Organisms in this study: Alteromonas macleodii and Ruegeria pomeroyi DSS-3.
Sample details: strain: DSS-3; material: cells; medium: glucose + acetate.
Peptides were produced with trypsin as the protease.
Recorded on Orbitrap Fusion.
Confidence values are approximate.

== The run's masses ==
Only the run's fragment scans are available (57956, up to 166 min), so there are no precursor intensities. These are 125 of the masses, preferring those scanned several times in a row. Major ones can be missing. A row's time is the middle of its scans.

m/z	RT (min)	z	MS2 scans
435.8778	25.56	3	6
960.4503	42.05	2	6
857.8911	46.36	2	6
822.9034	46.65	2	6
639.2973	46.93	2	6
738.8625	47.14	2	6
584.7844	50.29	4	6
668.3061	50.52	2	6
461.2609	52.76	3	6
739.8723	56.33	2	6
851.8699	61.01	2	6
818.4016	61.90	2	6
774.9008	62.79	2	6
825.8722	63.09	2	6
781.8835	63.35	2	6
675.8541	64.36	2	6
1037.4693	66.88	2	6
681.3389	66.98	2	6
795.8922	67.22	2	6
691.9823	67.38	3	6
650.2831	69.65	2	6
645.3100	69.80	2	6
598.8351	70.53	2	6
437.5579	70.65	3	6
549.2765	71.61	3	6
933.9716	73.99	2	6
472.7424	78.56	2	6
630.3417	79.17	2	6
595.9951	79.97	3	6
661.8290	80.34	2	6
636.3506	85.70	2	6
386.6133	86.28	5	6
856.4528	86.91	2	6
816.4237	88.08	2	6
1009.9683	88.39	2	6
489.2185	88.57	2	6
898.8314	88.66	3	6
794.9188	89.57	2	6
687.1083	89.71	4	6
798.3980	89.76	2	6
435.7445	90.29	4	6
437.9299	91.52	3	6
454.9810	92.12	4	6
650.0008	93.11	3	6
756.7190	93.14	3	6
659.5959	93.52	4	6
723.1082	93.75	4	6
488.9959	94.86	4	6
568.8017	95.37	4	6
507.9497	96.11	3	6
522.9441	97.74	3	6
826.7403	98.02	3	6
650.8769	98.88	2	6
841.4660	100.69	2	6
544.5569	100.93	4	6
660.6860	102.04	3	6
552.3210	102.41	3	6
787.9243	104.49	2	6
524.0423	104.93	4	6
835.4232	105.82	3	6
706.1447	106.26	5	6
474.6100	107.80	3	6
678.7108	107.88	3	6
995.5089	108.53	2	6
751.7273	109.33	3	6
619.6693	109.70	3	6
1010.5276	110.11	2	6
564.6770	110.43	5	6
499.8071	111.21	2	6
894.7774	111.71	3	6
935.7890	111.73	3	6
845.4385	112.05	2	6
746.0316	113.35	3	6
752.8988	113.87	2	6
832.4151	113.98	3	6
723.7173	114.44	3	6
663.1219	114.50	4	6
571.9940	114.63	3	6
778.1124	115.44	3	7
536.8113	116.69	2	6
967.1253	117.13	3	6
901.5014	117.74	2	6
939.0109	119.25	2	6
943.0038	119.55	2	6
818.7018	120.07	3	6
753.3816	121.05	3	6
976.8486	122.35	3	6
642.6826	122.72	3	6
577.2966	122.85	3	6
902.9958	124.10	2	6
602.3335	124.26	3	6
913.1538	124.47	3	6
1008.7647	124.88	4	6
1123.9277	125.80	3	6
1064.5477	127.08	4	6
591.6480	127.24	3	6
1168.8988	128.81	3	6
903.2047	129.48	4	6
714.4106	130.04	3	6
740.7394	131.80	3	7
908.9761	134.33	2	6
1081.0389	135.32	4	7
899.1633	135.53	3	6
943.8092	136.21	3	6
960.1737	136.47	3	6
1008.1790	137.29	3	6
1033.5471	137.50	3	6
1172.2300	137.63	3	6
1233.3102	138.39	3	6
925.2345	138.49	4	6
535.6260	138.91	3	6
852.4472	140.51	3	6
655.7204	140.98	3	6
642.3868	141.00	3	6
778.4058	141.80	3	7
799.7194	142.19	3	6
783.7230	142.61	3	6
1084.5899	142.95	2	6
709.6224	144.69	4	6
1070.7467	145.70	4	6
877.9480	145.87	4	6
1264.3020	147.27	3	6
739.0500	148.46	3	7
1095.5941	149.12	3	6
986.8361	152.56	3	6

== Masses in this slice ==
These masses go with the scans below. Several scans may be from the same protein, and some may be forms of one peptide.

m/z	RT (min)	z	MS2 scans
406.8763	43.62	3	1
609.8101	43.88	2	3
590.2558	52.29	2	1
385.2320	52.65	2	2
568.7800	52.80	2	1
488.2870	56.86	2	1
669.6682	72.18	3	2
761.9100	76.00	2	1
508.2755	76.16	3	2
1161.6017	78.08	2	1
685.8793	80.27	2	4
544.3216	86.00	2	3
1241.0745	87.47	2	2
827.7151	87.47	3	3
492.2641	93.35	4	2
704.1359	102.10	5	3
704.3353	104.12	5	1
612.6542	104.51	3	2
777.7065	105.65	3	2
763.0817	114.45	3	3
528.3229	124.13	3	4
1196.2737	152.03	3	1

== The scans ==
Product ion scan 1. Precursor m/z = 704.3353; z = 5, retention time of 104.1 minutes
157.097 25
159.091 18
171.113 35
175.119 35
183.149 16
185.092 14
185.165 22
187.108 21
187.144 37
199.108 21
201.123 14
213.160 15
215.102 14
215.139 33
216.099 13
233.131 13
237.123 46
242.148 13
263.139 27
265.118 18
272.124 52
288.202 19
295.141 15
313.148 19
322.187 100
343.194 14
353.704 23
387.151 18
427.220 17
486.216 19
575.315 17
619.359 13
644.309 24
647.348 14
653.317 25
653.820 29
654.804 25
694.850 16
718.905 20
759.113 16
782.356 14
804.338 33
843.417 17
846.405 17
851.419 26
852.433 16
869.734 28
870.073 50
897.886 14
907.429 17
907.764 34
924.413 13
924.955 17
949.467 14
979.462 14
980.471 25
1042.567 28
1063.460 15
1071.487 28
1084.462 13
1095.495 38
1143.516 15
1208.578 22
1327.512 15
Peak annotations:
mz,ion
175.119,y1
322.187,y2
353.704,y5++
654.804,y10++
897.886,y16++
1071.487,y19++
869.734,y24+++
907.429,y25+++
157.097,b2
272.124,b3
486.216,b5
295.141,internal-PSQ-H2O
313.148,internal-PSQ
387.151,internal-GDVD
159.091,immonium W
870.073,y24+++ isotope
907.764,y25+++ isotope
Leading candidate: VGDVDPSQIGGLTHPLHGAEGGN(+0.98)GEWDDIRDFR
Reliability: medium, 80%
Could also be: something unlisted - very low, 20%
Source protein: Isoleucine--tRNA ligase (ileS, Q5LNR7), if the peptide is right

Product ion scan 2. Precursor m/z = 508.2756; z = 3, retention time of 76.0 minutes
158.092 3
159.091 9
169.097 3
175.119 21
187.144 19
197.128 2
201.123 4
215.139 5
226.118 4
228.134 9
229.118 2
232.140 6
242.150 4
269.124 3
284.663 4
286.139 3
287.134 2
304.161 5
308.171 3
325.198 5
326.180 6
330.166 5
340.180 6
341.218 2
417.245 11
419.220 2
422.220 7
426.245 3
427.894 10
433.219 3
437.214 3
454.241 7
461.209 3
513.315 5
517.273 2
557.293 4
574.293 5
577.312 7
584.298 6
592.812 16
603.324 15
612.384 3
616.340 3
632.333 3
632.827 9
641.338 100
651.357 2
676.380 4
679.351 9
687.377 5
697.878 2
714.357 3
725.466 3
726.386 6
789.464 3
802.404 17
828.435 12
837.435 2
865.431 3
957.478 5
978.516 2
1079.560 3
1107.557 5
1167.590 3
Peak annotations:
mz,ion
175.119,y1
304.161,y2
417.245,y3
603.324,y4
828.435,y6
957.478,y7
557.293,y8++
592.812,y9++
641.338,y10++
427.894,y10+++
697.878,y11++
726.386,y12++
242.150,b3
158.092,y1-NH3
287.134,y2-NH3
714.357,y5-NH3
1167.590,y9-NH3
584.298,y9-NH3++
632.333,y10-H2O++
632.827,y10-NH3++
169.097,internal-PA
226.118,internal-PQ
325.198,internal-PAR
454.241,internal-PARE
679.351,internal-PAREPQ
159.091,immonium W
Leading candidate: AGLPAREPQWLER
Reliability: high, 99%
Could also be: -
Source protein: Isoleucine--tRNA ligase (ileS, Q5LNR7)
Likely co-fragmented peptide: TLDLLNDGR, charge 2, m/z 508.77; its peaks: b2 215.139, y2 232.140, b3 330.166, y4 461.209, y5 574.293, y6 687.377, y7 802.404

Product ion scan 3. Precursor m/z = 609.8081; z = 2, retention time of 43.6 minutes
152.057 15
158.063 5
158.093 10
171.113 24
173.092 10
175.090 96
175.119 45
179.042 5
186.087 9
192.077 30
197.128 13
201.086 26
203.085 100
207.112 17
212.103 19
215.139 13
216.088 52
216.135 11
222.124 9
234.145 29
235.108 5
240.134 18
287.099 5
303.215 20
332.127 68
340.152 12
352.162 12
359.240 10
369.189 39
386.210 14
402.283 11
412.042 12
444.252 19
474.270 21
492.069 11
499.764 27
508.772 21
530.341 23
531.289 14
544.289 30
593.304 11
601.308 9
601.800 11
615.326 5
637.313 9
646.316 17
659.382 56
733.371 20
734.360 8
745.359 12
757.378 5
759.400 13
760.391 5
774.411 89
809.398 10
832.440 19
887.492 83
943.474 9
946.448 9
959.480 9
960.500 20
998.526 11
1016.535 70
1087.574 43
Peak annotations:
mz,ion
303.215,y2
402.283,y3
530.341,y4
659.382,y5
774.411,y6
887.492,y7
444.252,y7++
1016.535,y8
508.772,y8++
1087.574,y9
544.289,y9++
203.085,b2
332.127,b3
757.378,y6-NH3
998.526,y8-H2O
499.764,y8-H2O++
175.090,a2
173.092,internal-AE-CO
201.086,internal-AE
Leading candidate: MAELDEQVRK
Reliability: high, 99%
Could also be: -
Source protein: Isoleucine--tRNA ligase (ileS, Q5LNR7)

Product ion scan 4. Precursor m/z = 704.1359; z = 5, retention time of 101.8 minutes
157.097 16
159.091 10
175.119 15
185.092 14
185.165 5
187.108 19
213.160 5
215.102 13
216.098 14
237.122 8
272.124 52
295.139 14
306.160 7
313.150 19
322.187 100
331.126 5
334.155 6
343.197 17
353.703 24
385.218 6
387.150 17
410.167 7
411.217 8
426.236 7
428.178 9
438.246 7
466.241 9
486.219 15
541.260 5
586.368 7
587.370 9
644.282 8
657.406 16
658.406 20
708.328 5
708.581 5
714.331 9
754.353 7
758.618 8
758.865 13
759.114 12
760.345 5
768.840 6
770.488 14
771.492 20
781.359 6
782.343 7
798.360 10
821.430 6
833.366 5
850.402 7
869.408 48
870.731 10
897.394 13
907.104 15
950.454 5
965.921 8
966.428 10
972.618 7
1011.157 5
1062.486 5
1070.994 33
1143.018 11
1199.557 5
Peak annotations:
mz,ion
175.119,y1
322.187,y2
353.703,y5++
821.430,y6
411.217,y6++
768.840,y13++
833.366,y14++
897.394,y16++
965.921,y17++
644.282,y17+++
1070.994,y19++
714.331,y19+++
850.402,y23+++
869.408,y24+++
907.104,y25+++
1011.157,y28+++
157.097,b2
272.124,b3
486.219,b5
798.360,b8
1062.486,y19-NH3++
950.454,b10-H2O
185.092,internal-PS
187.108,internal-DV-CO
215.102,internal-DV
216.098,internal-SQ
295.139,internal-PSQ-H2O
313.150,internal-PSQ
385.218,internal-DIR
387.150,internal-GDVD
426.236,internal-PSQI
428.178,internal-DPSQ
159.091,immonium W
966.428,y17++ isotope
Leading candidate: VGDVDPSQIGGLTHPLHGAEGGNGEWDDIRDFR
Reliability: fairly high, 90%
Could also be: -
Source protein: Isoleucine--tRNA ligase (ileS, Q5LNR7)

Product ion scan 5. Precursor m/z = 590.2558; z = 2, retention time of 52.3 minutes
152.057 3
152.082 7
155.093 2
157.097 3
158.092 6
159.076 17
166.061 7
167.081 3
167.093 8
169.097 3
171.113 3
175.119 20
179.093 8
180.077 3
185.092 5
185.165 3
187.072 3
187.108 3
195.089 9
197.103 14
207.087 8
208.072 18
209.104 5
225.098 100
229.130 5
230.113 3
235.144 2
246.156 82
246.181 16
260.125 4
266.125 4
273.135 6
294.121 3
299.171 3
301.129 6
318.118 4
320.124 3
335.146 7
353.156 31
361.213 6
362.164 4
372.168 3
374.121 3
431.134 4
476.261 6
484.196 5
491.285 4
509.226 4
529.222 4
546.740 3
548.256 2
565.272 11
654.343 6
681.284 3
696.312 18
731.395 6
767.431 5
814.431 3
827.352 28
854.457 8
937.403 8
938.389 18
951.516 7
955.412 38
Peak annotations:
mz,ion
175.119,y1
246.156,y2
565.272,y5
696.312,y6
827.352,y7
955.412,y8
546.740,y9++
225.098,b2
353.156,b3
484.196,b4
158.092,y1-NH3
229.130,y2-NH3
937.403,y8-H2O
938.389,y8-NH3
207.087,b2-H2O
335.146,b3-H2O
197.103,a2
187.072,internal-DA
266.125,internal-HQ
320.124,internal-GFD
Leading candidate: SHQMMGFDAR
Reliability: high, 99%
Could also be: -
Source protein: Isoleucine--tRNA ligase (ileS, Q5LNR7)
Likely co-fragmented peptide: SAAPSLYATTAK, charge 2, m/z 590.81; its peaks: b2 159.076, b3 230.113, y5 491.285, y6 654.343, y7 767.431, y8 854.457, y9 951.516

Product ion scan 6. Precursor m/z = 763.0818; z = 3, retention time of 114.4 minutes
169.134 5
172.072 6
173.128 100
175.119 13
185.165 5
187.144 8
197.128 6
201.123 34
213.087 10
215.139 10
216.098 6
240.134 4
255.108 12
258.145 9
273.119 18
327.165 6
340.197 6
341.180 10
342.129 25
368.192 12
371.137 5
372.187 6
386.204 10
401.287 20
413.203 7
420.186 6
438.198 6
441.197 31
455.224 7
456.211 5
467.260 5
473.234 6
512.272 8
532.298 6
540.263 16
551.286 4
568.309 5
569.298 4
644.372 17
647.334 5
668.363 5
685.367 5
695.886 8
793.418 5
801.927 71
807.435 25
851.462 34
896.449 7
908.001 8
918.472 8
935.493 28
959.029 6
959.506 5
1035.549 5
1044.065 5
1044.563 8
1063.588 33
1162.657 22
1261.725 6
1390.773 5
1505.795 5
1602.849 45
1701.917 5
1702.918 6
Peak annotations:
mz,ion
175.119,y1
401.287,y3
644.372,y6
807.435,y7
935.493,y8
1063.588,y9
532.298,y9++
1162.657,y10
1261.725,y11
1390.773,y12
695.886,y12++
1505.795,y13
1602.849,y14
801.927,y14++
1701.917,y15
851.462,y15++
908.001,y16++
1044.065,y19++
201.123,b2
258.145,b3
372.187,b4
473.234,b5
918.472,y8-NH3
793.418,y14-NH3++
1035.549,y19-NH3++
240.134,b3-H2O
455.224,b5-H2O
456.211,b5-NH3
568.309,b6-H2O
569.298,b6-NH3
668.363,b7-NH3
173.128,a2
169.134,internal-VP-CO
172.072,internal-GN
187.144,internal-TI-CO
197.128,internal-VP
213.087,internal-PD
215.139,internal-TI
216.098,internal-NT
255.108,internal-GNT-H2O
273.119,internal-GNT
342.129,internal-PDE
386.204,internal-LGNT
420.186,internal-QYGA
441.197,internal-VPDE
540.263,internal-PDEVV
1044.563,y19++ isotope
1702.918,y15 isotope
Leading candidate: SLGNTIVPDEVVKQYGADILR
Reliability: high, 99%
Could also be: -
Source protein: Isoleucine--tRNA ligase (ileS, Q5LNR7)

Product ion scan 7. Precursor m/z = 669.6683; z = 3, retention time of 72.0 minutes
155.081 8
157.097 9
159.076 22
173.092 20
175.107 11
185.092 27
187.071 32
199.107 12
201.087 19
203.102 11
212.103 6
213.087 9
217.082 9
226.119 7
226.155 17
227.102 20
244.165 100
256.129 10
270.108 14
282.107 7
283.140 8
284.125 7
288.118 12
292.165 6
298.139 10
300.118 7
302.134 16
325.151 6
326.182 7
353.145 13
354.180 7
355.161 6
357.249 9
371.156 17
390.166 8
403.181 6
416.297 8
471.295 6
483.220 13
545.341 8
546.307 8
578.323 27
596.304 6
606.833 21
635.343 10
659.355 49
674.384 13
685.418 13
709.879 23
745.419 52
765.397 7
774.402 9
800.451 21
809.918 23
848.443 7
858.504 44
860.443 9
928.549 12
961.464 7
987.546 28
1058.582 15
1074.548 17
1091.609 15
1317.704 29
Peak annotations:
mz,ion
244.165,y2
357.249,y3
471.295,y4
685.418,y6
800.451,y7
928.549,y8
1091.609,y9
546.307,y9++
1317.704,y11
659.355,y11++
709.879,y12++
774.402,y13++
809.918,y14++
860.443,y15++
187.071,b2
288.118,b3
226.155,y2-H2O
765.397,y13-H2O++
270.108,b3-H2O
371.156,b4-H2O
159.076,a2
155.081,internal-TA-H2O
173.092,internal-TA
175.107,internal-TT-CO
185.092,internal-TT-H2O
199.107,internal-TP
201.087,internal-AE
203.102,internal-TT
217.082,internal-DT
227.102,internal-PE
284.125,internal-TAE-H2O
292.165,internal-YK
302.134,internal-TAE
390.166,internal-PEY
403.181,internal-TTAE
Leading candidate: ADTTAETPEYKDTLNLPK
Reliability: high, 99%
Could also be: -
Source protein: Isoleucine--tRNA ligase (ileS, Q5LNR7)

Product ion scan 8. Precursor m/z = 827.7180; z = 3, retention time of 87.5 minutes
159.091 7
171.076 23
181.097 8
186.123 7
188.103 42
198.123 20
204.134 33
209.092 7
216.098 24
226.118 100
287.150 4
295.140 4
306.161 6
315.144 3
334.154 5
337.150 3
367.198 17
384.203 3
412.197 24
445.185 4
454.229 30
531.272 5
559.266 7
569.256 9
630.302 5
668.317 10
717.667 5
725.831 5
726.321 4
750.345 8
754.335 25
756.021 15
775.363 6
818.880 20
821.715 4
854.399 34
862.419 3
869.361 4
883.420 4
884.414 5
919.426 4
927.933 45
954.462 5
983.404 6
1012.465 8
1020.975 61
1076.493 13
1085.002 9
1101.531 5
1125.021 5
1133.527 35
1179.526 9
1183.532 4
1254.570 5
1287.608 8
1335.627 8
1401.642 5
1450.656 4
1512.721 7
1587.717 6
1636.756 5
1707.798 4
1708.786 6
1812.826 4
Peak annotations:
mz,ion
204.134,y2
367.198,y3
454.229,y4
569.256,y5
754.335,y7
869.361,y8
983.404,y9
1179.526,y11
1335.627,y12
668.317,y12++
1450.656,y13
725.831,y13++
775.363,y14++
1636.756,y15
818.880,y15++
1707.798,y16
854.399,y16++
927.933,y17++
1020.975,y18++
1085.002,y19++
1133.527,y20++
756.021,y20+++
216.098,b2
186.123,y2-H2O
919.426,y17-NH3++
1012.465,y18-NH3++
1076.493,y19-NH3++
1125.021,y20-NH3++
295.140,b3-H2O
884.414,b16-NH3++
188.103,a2
821.715,precursor-H2O+++
198.123,internal-PQ-CO
226.118,internal-PQ
287.150,internal-QW-CO
306.161,internal-WF-CO
315.144,internal-QW
334.154,internal-WF
412.197,internal-PQW
559.266,internal-PQWF
630.302,internal-PQWFA
159.091,immonium W
Leading candidate: NTPQWFASVDRPVNDGQDSYGK
Reliability: high, 99%
Could also be: -
Source protein: Isoleucine--tRNA ligase (ileS, Q5LNR7)

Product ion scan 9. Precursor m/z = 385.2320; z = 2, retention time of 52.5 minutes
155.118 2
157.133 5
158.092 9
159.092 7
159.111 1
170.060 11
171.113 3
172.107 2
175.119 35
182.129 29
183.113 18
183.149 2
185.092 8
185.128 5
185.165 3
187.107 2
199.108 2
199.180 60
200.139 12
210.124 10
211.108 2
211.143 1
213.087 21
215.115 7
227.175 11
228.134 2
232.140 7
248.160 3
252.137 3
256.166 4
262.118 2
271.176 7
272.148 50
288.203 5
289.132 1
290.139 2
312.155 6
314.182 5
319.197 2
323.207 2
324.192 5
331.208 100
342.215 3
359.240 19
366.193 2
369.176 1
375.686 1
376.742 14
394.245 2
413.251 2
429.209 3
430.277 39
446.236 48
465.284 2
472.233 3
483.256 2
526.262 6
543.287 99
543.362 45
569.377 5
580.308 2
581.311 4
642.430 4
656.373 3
Peak annotations:
mz,ion
175.119,y1
232.140,y2
331.208,y3
446.236,y4
543.287,y5
272.148,y5++
656.373,y6
227.175,b2
158.092,y1-NH3
215.115,y2-NH3
314.182,y3-NH3
429.209,y4-NH3
526.262,y5-NH3
199.180,a2
183.149,internal-LP-CO
185.092,internal-PD-CO
211.143,internal-LP
213.087,internal-PD
312.155,internal-PDV
369.176,internal-PDVG
Leading candidate: ILPDVGR
Reliability: high, 99%
Could also be: -
Source protein: Isoleucine--tRNA ligase (ileS, Q5LNR7)

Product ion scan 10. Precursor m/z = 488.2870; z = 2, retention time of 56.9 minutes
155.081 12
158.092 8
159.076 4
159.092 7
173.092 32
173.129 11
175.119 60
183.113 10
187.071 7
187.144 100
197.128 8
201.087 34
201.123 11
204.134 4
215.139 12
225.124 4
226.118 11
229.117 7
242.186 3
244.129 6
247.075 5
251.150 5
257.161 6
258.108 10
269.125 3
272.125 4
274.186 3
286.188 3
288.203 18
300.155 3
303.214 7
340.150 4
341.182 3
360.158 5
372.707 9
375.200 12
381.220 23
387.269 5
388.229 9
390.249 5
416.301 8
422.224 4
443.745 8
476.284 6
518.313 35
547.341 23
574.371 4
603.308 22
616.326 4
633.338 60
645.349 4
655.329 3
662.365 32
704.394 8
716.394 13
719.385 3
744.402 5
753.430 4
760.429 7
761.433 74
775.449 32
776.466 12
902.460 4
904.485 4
Peak annotations:
mz,ion
175.119,y1
274.186,y2
387.269,y3
518.313,y4
633.338,y5
761.433,y6
381.220,y6++
215.139,b2
158.092,y1-NH3
257.161,y2-NH3
744.402,y6-NH3
372.707,y6-NH3++
197.128,b2-H2O
187.144,a2
242.186,internal-IK
244.129,internal-KD
247.075,internal-DM
360.158,internal-DMI
Leading candidate: TIKDMIVR
Reliability: high, 99%
Could also be: -
Source protein: Isoleucine--tRNA ligase (ileS, Q5LNR7)
Likely co-fragmented peptide: AELDMLKR, charge 2, m/z 488.27; its peaks: b2 201.087, y2 303.214, y4 547.341, y5 662.365, y6 775.449, y7 904.485

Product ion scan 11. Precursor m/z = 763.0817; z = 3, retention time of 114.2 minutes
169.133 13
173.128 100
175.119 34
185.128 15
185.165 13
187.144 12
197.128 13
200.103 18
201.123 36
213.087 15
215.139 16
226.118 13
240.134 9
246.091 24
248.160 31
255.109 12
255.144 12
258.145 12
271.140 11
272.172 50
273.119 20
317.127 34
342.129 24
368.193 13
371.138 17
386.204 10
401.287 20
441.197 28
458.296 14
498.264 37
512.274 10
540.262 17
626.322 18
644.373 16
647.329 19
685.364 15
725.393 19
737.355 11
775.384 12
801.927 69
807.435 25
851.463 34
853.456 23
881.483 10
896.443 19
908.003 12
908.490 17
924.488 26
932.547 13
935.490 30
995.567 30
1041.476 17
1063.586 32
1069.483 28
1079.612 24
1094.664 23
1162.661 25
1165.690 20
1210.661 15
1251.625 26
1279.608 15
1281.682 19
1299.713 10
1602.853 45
The same precursor as scan 6 and at about the same time. The peaks in common include that scan's y7, y8, y9, y10, y14, y14++, y15++ and y16++.
Peak annotations:
mz,ion
175.119,y1
401.287,y3
644.373,y6
807.435,y7
935.490,y8
1063.586,y9
1162.661,y10
1602.853,y14
801.927,y14++
851.463,y15++
908.003,y16++
201.123,b2
258.145,b3
240.134,b3-H2O
173.128,a2
255.109,internal-GNT-H2O
273.119,internal-GNT
342.129,internal-PDE
386.204,internal-LGNT
441.197,internal-VPDE
540.262,internal-PDEVV
Leading candidate: SLGNTIVPDEVVKQYGADILR
Reliability: high, 99%
Could also be: -
Source protein: Isoleucine--tRNA ligase (ileS, Q5LNR7)

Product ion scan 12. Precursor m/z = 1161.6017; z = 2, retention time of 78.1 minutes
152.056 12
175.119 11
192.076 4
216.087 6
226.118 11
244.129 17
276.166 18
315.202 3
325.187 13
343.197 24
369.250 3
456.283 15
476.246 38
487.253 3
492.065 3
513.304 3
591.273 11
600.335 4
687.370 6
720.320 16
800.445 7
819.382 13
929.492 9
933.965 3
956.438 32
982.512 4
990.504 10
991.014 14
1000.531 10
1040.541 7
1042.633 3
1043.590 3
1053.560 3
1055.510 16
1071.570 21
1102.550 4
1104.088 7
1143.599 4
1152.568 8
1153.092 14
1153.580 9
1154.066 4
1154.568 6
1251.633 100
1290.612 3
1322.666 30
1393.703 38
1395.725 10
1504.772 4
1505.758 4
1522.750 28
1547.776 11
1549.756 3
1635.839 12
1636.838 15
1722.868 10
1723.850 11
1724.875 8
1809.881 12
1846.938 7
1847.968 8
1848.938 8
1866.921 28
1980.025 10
Peak annotations:
mz,ion
175.119,y1
276.166,y2
476.246,y4
591.273,y5
720.320,y6
819.382,y7
956.438,y8
1055.510,y9
1154.568,y10
1251.633,y11
1322.666,y12
1393.703,y13
1522.750,y14
1635.839,y15
1722.868,y16
1809.881,y17
1866.921,y18
933.965,y18++
990.504,y19++
1104.088,y21++
244.129,b2
343.197,b3
456.283,b4
513.304,b5
600.335,b6
687.370,b7
800.445,b8
929.492,b9
1000.531,b10
1071.570,b11
1846.938,b18
226.118,b2-H2O
325.187,b3-H2O
982.512,b10-H2O
1053.560,b11-H2O
315.202,a3
1153.092,precursor-NH3++
991.014,y19++ isotope
1636.838,y15 isotope
Leading candidate: DKVIGSSLEAAPVVHVEDAETR
Reliability: high, 99%
Could also be: -
Source protein: Isoleucine--tRNA ligase (ileS, Q5LNR7)

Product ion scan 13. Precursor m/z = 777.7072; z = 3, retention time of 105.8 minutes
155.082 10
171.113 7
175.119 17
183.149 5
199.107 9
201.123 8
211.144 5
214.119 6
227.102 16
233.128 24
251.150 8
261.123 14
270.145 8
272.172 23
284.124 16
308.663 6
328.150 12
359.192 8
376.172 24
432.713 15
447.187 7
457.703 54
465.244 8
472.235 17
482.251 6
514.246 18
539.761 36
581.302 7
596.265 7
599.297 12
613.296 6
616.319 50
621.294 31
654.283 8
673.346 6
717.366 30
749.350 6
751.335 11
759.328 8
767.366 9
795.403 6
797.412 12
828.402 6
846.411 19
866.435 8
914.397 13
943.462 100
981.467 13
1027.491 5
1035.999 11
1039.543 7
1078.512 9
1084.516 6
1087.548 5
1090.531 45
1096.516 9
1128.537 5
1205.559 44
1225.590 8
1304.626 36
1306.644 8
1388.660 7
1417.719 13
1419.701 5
Peak annotations:
mz,ion
175.119,y1
616.319,y5
308.663,y5++
717.366,y6
846.411,y7
943.462,y8
472.235,y8++
1090.531,y9
1205.559,y10
1304.626,y11
1417.719,y12
1035.999,y19++
1084.516,y20++
261.123,b2
447.187,b4
914.397,b9
457.703,b9++
1027.491,b10
514.246,b10++
621.294,b12++
1388.660,b13
599.297,y5-NH3
828.402,y7-H2O
759.328,b8-H2O
233.128,a2
155.082,internal-PG
171.113,internal-TP-CO
199.107,internal-TP
227.102,internal-PE
251.150,internal-HL
270.145,internal-TPA
284.124,internal-PGE
328.150,internal-PET
465.244,internal-HLVD
Leading candidate: YPGEGSSVHLVDFPETPASWR
Reliability: high, 99%
Could also be: -
Source protein: Isoleucine--tRNA ligase (ileS, Q5LNR7)

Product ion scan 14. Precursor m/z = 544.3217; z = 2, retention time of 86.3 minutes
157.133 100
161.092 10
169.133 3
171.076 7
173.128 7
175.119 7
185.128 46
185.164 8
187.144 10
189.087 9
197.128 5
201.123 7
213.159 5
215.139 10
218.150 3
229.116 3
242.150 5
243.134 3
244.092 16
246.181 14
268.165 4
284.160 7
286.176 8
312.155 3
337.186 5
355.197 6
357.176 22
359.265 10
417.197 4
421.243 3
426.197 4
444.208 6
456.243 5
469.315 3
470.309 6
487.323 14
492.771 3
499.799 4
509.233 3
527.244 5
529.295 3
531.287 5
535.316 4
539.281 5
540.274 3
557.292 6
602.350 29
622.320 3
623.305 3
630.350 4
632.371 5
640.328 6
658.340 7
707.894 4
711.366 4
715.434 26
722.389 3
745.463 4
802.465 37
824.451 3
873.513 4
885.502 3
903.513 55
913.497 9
Peak annotations:
mz,ion
246.181,y2
359.265,y3
487.323,y4
602.350,y5
715.434,y6
802.465,y7
903.513,y8
185.128,b2
286.176,b3
469.315,y4-H2O
885.502,y8-H2O
499.799,y9-H2O++
268.165,b3-H2O
355.197,b4-H2O
711.366,b7-H2O
824.451,b8-H2O
157.133,a2
535.316,precursor-H2O++
161.092,internal-TS-CO
171.076,internal-TS-H2O
173.128,internal-SI-CO
185.164,internal-LV-CO
187.144,internal-LT-CO
189.087,internal-TS
197.128,internal-LT-H2O
201.123,internal-SI
213.159,internal-LV
215.139,internal-LT
229.116,internal-ID
242.150,internal-QL
244.092,internal-DQ
357.176,internal-IDQ
417.197,internal-TSID
444.208,internal-SIDQ
456.243,internal-DQLV
Leading candidate: ALTSIDQLVK
Reliability: high, 99%
Could also be: -
Source protein: Isoleucine--tRNA ligase (ileS, Q5LNR7)

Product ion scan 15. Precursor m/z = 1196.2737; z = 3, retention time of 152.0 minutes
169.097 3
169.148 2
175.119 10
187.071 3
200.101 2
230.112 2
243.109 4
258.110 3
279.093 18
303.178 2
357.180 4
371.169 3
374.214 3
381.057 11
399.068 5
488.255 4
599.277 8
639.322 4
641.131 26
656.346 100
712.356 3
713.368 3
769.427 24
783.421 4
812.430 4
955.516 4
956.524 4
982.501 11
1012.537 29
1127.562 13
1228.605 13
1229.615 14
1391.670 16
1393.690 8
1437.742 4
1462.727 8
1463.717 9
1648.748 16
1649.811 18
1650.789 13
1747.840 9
Peak annotations: nothing assigned
Leading candidate: unidentified
Seems to contain ions of: GGQQEVLQAAIDKGDITIVGEAYTDGWLPANAQR, charge 3, m/z 1195.60; its peaks: y1 175.119, b3 243.109, y2 303.178, b4 371.169, y3 374.214, y4 488.255, b6 599.277, y6 656.346, y7 769.427, y8 955.516, b10 982.501, y9 1012.537, y10 1127.562, y11 1228.605, y12 1391.670, y16 1747.840

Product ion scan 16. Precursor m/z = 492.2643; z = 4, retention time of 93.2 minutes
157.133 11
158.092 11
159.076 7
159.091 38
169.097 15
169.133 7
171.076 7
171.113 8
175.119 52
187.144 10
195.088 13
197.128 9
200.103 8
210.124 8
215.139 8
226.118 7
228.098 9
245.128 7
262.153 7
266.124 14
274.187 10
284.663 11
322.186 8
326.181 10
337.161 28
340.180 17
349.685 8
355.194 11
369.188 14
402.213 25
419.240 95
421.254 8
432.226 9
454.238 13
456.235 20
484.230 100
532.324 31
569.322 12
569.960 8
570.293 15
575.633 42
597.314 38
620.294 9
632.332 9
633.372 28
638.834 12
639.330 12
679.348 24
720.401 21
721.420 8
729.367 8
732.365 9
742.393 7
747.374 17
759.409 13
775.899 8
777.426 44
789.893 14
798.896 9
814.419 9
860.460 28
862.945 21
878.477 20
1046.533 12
Against scan 2, this peptide measures about 443.22 Da heavier. Shifted by that mass, divided by the ion's charge: scan 2's y2 to 747.374 (y5 here), y3 to 860.460 (y6 here), y4 to 1046.533 (y7 here), y9++ to 814.419 (y12++ here), y10++ to 862.945 (y13++ here).
Peak annotations:
mz,ion
747.374,y5
860.460,y6
1046.533,y7
814.419,y12++
862.945,y13++
575.633,y13+++
632.332,y15+++
729.367,y5-H2O
159.091,immonium W
Leading candidate: AGLPAREPQWLERWEK
Reliability: fairly high, 90%
Could also be: -
Source protein: Isoleucine--tRNA ligase (ileS, Q5LNR7)
Likely co-fragmented peptide: HGAAFLTGSTLPFR, charge 3, m/z 492.27; its peaks: y1 175.119, b2 195.088, b3 266.124, y2 322.186, b4 337.161, y3 419.240, b5 484.230, y4 532.324, b6 597.314, y5 633.372, y6 720.401, y7 777.426, y8 878.477

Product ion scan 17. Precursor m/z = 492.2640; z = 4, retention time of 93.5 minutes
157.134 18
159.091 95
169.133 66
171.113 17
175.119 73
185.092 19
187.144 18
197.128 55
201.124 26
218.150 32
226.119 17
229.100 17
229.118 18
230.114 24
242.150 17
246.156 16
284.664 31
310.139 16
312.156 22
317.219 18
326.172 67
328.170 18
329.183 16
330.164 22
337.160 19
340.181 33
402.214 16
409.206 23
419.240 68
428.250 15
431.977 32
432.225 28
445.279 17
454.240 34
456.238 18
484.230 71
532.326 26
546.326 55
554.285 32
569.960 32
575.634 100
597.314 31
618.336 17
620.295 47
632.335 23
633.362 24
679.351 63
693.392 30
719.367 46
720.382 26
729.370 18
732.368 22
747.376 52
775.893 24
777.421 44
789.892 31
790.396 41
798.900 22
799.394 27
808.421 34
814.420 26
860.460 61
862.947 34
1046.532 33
Same precursor as scan 16 and at about the same time. Shared peaks include that scan's y5, y6, y7, y12++, y13++, y13+++ and y15+++.
Peak annotations:
mz,ion
618.336,y4
747.376,y5
860.460,y6
1046.532,y7
814.420,y12++
862.947,y13++
575.634,y13+++
431.977,y13++++
632.335,y15+++
242.150,b3
729.370,y5-H2O
454.240,internal-PARE
679.351,internal-PAREPQ
159.091,immonium W
432.225,y13++++ isotope
Leading candidate: AGLPAREPQWLERWEK
Reliability: fairly high, 90%
Could also be: -
Source protein: Isoleucine--tRNA ligase (ileS, Q5LNR7)
Likely co-fragmented peptide: HGAAFLTGSTLPFR, charge 3, m/z 492.27; its peaks: y1 175.119, b4 337.160, y3 419.240, b5 484.230, y4 532.326, b6 597.314, y7 777.421

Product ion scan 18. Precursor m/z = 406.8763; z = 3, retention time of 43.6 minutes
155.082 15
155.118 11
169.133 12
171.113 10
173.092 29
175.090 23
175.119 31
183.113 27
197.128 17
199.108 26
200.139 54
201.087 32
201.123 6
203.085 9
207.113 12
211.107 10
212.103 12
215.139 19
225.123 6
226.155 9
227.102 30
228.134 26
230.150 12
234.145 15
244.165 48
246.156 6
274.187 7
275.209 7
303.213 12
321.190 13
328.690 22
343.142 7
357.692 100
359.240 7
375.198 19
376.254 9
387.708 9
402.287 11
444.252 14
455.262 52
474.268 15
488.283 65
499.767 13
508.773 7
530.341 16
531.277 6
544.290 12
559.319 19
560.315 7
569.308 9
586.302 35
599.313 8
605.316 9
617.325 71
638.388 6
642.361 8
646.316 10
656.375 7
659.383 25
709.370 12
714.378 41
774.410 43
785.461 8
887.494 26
The same neutral mass as scan 3, at another charge and at about the same time. Recurring here: scan 3's y2, y4, y5, y6, y7, y7++, y8++ and y9++.
Peak annotations:
mz,ion
303.213,y2
530.341,y4
659.383,y5
774.410,y6
387.708,y6++
887.494,y7
444.252,y7++
508.773,y8++
544.290,y9++
203.085,b2
642.361,y5-NH3
321.190,y5-H2O++
499.767,y8-H2O++
175.090,a2
Leading candidate: MAELDEQVRK
Reliability: high, 99%
Could also be: -
Source protein: Isoleucine--tRNA ligase (ileS, Q5LNR7)

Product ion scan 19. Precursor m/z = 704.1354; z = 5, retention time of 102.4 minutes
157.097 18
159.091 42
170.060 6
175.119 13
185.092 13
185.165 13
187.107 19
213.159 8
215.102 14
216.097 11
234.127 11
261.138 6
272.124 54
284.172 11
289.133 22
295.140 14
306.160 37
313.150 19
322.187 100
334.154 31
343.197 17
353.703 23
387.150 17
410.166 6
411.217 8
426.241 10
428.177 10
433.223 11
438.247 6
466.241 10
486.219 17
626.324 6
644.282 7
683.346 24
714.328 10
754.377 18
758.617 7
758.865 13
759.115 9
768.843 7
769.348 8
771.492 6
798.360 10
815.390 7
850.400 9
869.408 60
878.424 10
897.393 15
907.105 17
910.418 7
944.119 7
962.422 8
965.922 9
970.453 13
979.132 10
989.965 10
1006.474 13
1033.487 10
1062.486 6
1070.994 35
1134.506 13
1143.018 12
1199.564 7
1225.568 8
Same precursor as scan 4. The peaks in common include scan 4's y16++, y17++, y17+++, y19++, y19+++, y23+++, y24+++ and y25+++.
Peak annotations:
mz,ion
175.119,y1
322.187,y2
353.703,y5++
411.217,y6++
768.843,y13++
897.393,y16++
965.922,y17++
644.282,y17+++
1070.994,y19++
714.328,y19+++
850.400,y23+++
869.408,y24+++
907.105,y25+++
157.097,b2
272.124,b3
486.219,b5
798.360,b8
1062.486,y19-NH3++
185.092,internal-PS
187.107,internal-DV-CO
215.102,internal-DV
216.097,internal-SQ
295.140,internal-PSQ-H2O
313.150,internal-PSQ
387.150,internal-GDVD
428.177,internal-DPSQ
159.091,immonium W
769.348,y13++ isotope
Leading candidate: VGDVDPSQIGGLTHPLHGAEGGNGEWDDIRDFR
Reliability: fairly high, 90%
Could also be: -
Source protein: Isoleucine--tRNA ligase (ileS, Q5LNR7)
Likely co-fragmented peptide: WFVLSDSPPERDVEWTDAGAEAAHK, charge 4, m/z 704.09; its peaks: y2 284.172, b2 334.154, b3 433.223, y6 626.324, y7 683.346, y10 970.453

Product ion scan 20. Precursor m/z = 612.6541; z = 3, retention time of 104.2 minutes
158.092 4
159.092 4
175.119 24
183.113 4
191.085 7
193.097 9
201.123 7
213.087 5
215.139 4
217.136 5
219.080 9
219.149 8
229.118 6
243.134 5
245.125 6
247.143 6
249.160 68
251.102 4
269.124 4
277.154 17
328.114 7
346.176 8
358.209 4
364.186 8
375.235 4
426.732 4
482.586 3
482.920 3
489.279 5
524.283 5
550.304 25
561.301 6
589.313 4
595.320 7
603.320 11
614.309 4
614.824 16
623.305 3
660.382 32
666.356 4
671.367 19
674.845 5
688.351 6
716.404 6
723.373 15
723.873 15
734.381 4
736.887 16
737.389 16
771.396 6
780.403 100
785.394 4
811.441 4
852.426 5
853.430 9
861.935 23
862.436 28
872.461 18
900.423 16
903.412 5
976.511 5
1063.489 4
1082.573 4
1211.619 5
Peak annotations:
mz,ion
175.119,y1
375.235,y3
660.382,y5
872.461,y7
550.304,y9++
614.824,y10++
671.367,y11++
736.887,y12++
780.403,y13++
861.935,y14++
277.154,b2
364.186,b3
158.092,y1-NH3
245.125,y2-NH3
358.209,y3-NH3
1082.573,y9-NH3
1211.619,y10-NH3
771.396,y13-H2O++
346.176,b3-H2O
249.160,a2
183.113,internal-LS-H2O
191.085,internal-SM-CO
201.123,internal-LS
213.087,internal-PD
215.139,internal-IE-CO
219.080,internal-SM
243.134,internal-IE
251.102,internal-YS
159.092,immonium W
737.389,y12++ isotope
862.436,y14++ isotope
Leading candidate: LYSMIEARPDWVLSR
Reliability: high, 99%
Could also be: -
Source protein: Isoleucine--tRNA ligase (ileS, Q5LNR7)

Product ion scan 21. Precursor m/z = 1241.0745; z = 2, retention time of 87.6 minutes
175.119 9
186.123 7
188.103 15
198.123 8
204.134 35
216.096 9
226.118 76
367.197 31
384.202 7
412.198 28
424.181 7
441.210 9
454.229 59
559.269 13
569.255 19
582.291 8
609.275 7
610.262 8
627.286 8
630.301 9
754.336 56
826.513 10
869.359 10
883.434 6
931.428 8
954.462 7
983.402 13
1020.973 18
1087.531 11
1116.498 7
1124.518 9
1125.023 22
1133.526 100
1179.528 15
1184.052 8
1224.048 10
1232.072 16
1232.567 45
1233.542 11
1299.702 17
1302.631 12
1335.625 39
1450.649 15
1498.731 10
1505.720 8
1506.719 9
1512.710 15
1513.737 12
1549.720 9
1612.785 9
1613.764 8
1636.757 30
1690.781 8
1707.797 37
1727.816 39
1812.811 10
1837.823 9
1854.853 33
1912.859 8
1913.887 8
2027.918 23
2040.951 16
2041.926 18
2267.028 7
The same neutral mass as scan 8, at another charge and at about the same time. The peaks in common include that scan's y9, y11, y12, y13, y15, y16, y18++ and y20++.
Peak annotations:
mz,ion
204.134,y2
367.197,y3
454.229,y4
569.255,y5
754.336,y7
869.359,y8
983.402,y9
1179.528,y11
1335.625,y12
1450.649,y13
1549.720,y14
1636.757,y15
1707.797,y16
1854.853,y17
2040.951,y18
1020.973,y18++
1133.526,y20++
1184.052,y21++
216.096,b2
441.210,b4
627.286,b5
1302.631,b11
1498.731,b13
1612.785,b14
1727.816,b15
2027.918,b18
186.123,y2-H2O
1690.781,y16-NH3
1837.823,y17-NH3
1124.518,y20-H2O++
1125.023,y20-NH3++
424.181,b4-NH3
609.275,b5-H2O
610.262,b5-NH3
188.103,a2
1232.072,precursor-H2O++
1232.567,precursor-NH3++
198.123,internal-PQ-CO
226.118,internal-PQ
412.198,internal-PQW
559.269,internal-PQWF
630.301,internal-PQWFA
Leading candidate: NTPQWFASVDRPVNDGQDSYGK
Reliability: high, 99%
Could also be: -
Source protein: Isoleucine--tRNA ligase (ileS, Q5LNR7)

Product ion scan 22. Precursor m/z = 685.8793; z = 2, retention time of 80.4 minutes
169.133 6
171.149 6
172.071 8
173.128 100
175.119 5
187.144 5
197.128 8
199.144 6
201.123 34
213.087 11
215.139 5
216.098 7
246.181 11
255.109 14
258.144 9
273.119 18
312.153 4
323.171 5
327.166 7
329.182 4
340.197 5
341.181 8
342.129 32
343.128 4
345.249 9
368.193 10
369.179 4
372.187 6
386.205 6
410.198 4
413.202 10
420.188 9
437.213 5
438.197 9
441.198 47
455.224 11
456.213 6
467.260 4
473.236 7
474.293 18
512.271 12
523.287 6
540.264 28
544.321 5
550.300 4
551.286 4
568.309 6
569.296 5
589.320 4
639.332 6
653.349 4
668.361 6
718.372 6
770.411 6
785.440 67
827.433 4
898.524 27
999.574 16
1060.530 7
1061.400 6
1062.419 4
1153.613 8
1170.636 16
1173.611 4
Against scan 11, this peptide measures about 916.48 Da lighter. Shared peaks include that scan's b2 and b3. Shifted by that mass: that scan's y10 to 246.181 (y2 here).
Peak annotations:
mz,ion
246.181,y2
345.249,y3
474.293,y4
589.320,y5
785.440,y7
898.524,y8
999.574,y9
1170.636,y11
201.123,b2
258.144,b3
372.187,b4
473.236,b5
1153.613,y11-NH3
455.224,b5-H2O
456.213,b5-NH3
568.309,b6-H2O
569.296,b6-NH3
668.361,b7-NH3
173.128,a2
169.133,internal-VP-CO
171.149,internal-VV-CO
172.071,internal-GN
187.144,internal-TI-CO
197.128,internal-VP
199.144,internal-VV
213.087,internal-PD
215.139,internal-TI
216.098,internal-NT
255.109,internal-GNT-H2O
273.119,internal-GNT
312.153,internal-VPD
329.182,internal-NTI
342.129,internal-PDE
386.205,internal-LGNT
441.198,internal-VPDE
540.264,internal-PDEVV
Leading candidate: SLGNTIVPDEVVK
Reliability: high, 99%
Could also be: -
Source protein: Isoleucine--tRNA ligase (ileS, Q5LNR7)

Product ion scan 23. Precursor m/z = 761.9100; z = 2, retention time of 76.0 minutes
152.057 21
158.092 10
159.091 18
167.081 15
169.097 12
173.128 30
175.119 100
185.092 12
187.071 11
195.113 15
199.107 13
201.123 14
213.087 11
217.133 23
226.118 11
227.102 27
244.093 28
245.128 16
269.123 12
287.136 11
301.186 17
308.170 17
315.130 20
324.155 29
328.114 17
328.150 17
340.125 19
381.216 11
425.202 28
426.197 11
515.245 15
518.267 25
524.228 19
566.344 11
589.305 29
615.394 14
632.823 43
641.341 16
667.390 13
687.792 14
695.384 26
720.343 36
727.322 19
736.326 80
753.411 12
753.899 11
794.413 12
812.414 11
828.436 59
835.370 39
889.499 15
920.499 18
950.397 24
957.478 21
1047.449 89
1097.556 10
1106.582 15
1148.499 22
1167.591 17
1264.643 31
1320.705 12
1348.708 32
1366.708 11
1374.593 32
Same neutral mass as scan 2, at another charge and at about the same time. The peaks in common include that scan's y1, y6, y7 and y10++.
Peak annotations:
mz,ion
175.119,y1
828.436,y6
957.478,y7
641.341,y10++
566.344,b6
695.384,b7
920.499,b9
1106.582,b10
1348.708,b12
158.092,y1-NH3
287.136,y2-NH3
1167.591,y9-NH3
1264.643,y10-NH3
632.823,y10-NH3++
667.390,a7
1320.705,a12
753.411,precursor-NH3++
159.091,immonium W
Leading candidate: AGLPAREPQWLER
Reliability: high, 99%
Could also be: -
Source protein: Isoleucine--tRNA ligase (ileS, Q5LNR7)

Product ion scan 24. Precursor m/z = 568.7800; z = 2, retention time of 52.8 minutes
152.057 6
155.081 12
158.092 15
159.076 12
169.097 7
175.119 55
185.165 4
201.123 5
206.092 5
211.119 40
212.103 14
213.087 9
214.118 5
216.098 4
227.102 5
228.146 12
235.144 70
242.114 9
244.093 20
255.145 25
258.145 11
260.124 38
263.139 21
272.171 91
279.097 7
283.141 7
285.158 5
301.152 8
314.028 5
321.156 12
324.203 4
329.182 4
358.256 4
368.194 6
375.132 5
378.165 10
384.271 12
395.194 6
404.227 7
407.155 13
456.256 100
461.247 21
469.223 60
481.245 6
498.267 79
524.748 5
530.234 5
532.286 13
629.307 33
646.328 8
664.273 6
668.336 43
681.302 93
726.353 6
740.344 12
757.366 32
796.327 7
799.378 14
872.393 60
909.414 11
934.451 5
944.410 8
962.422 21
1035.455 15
Peak annotations:
mz,ion
175.119,y1
469.223,y3
681.302,y5
796.327,y6
909.414,y7
228.146,b2
456.256,b4
668.336,b6
799.378,b7
158.092,y1-NH3
321.156,y2-NH3
664.273,y5-NH3
524.748,y8-NH3++
211.119,b2-NH3
324.203,b3-NH3
Leading candidate: ARLDPDMYR
Reliability: high, 99%
Could also be: -
Source protein: Isoleucine--tRNA ligase (ileS, Q5LNR7)

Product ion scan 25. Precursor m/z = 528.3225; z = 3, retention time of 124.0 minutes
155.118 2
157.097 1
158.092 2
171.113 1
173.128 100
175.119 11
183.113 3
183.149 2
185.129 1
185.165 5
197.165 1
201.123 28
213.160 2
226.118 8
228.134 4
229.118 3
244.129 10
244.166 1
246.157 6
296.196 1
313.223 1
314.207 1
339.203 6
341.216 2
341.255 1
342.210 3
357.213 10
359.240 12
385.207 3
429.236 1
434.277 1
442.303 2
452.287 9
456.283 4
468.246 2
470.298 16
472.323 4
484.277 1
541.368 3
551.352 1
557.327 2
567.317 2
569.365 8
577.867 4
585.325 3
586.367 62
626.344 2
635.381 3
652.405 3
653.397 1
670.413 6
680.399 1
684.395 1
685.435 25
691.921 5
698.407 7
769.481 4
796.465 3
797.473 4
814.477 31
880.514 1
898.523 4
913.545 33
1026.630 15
Peak annotations:
mz,ion
175.119,y1
246.157,y2
359.240,y3
472.323,y4
586.367,y6
685.435,y7
814.477,y8
913.545,y9
1026.630,y10
577.867,y11++
635.381,y12++
691.921,y13++
201.123,b2
314.207,b3
429.236,b4
557.327,b5
670.413,b6
769.481,b7
898.523,b8
158.092,y1-NH3
342.210,y3-NH3
796.465,y8-H2O
183.113,b2-H2O
296.196,b3-H2O
652.405,b6-H2O
880.514,b8-H2O
173.128,a2
157.097,internal-VG
171.113,internal-GL
185.129,internal-LA
185.165,internal-VI-CO
213.160,internal-VI
228.134,internal-GGL
229.118,internal-ID
244.129,internal-DK
341.216,internal-GGLL
341.255,internal-KLV
357.213,internal-IDK
385.207,internal-VEVG
456.283,internal-VIDK
470.298,internal-IDKL
Leading candidate: TVIDKLVEVGGLLAR
Reliability: high, 99%
Could also be: -
Source protein: Isoleucine--tRNA ligase (ileS, Q5LNR7)

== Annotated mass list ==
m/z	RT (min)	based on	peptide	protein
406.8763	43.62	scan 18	MAELDEQVRK	ileS
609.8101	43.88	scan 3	MAELDEQVRK	ileS
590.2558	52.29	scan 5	SHQMMGFDAR	ileS
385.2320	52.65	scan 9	ILPDVGR	ileS
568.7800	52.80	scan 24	ARLDPDMYR	ileS
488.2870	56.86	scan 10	TIKDMIVR	ileS
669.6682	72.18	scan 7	ADTTAETPEYKDTLNLPK	ileS
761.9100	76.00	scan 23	AGLPAREPQWLER	ileS
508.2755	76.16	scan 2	AGLPAREPQWLER	ileS
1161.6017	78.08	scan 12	DKVIGSSLEAAPVVHVEDAETR	ileS
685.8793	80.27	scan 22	SLGNTIVPDEVVK	ileS
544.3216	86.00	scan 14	ALTSIDQLVK	ileS
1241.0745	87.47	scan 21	NTPQWFASVDRPVNDGQDSYGK	ileS
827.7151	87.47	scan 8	NTPQWFASVDRPVNDGQDSYGK	ileS
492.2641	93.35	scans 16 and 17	AGLPAREPQWLERWEK	ileS
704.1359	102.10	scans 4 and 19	VGDVDPSQIGGLTHPLHGAEGGNGEWDDIRDFR	ileS
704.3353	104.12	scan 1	VGDVDPSQIGGLTHPLHGAEGGN(+0.98)GEWDDIRDFR (uncertain)	ileS, if the peptide is right
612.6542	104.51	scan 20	LYSMIEARPDWVLSR	ileS
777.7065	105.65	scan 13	YPGEGSSVHLVDFPETPASWR	ileS
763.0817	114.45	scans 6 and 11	SLGNTIVPDEVVKQYGADILR	ileS
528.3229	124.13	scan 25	TVIDKLVEVGGLLAR	ileS
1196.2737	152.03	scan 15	unlabelled	-

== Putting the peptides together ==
- Scans 2, 3, 4, 5, 6, 7, 8, 9, 10, 11, 12, 13, 14, 16, 17, 18, 19, 20, 21, 22, 23, 24 and 25: 17 peptides of Isoleucine--tRNA ligase (ileS, Q5LNR7). These scans cover residues 3-20, 27-42, 80-97, 295-303, 305-337, 410-424, 445-466, 472-481, 491-505, 653-673, 739-748, 825-845, 873-894 and 949-955 of its 970 residues. Scan 1 may belong here too.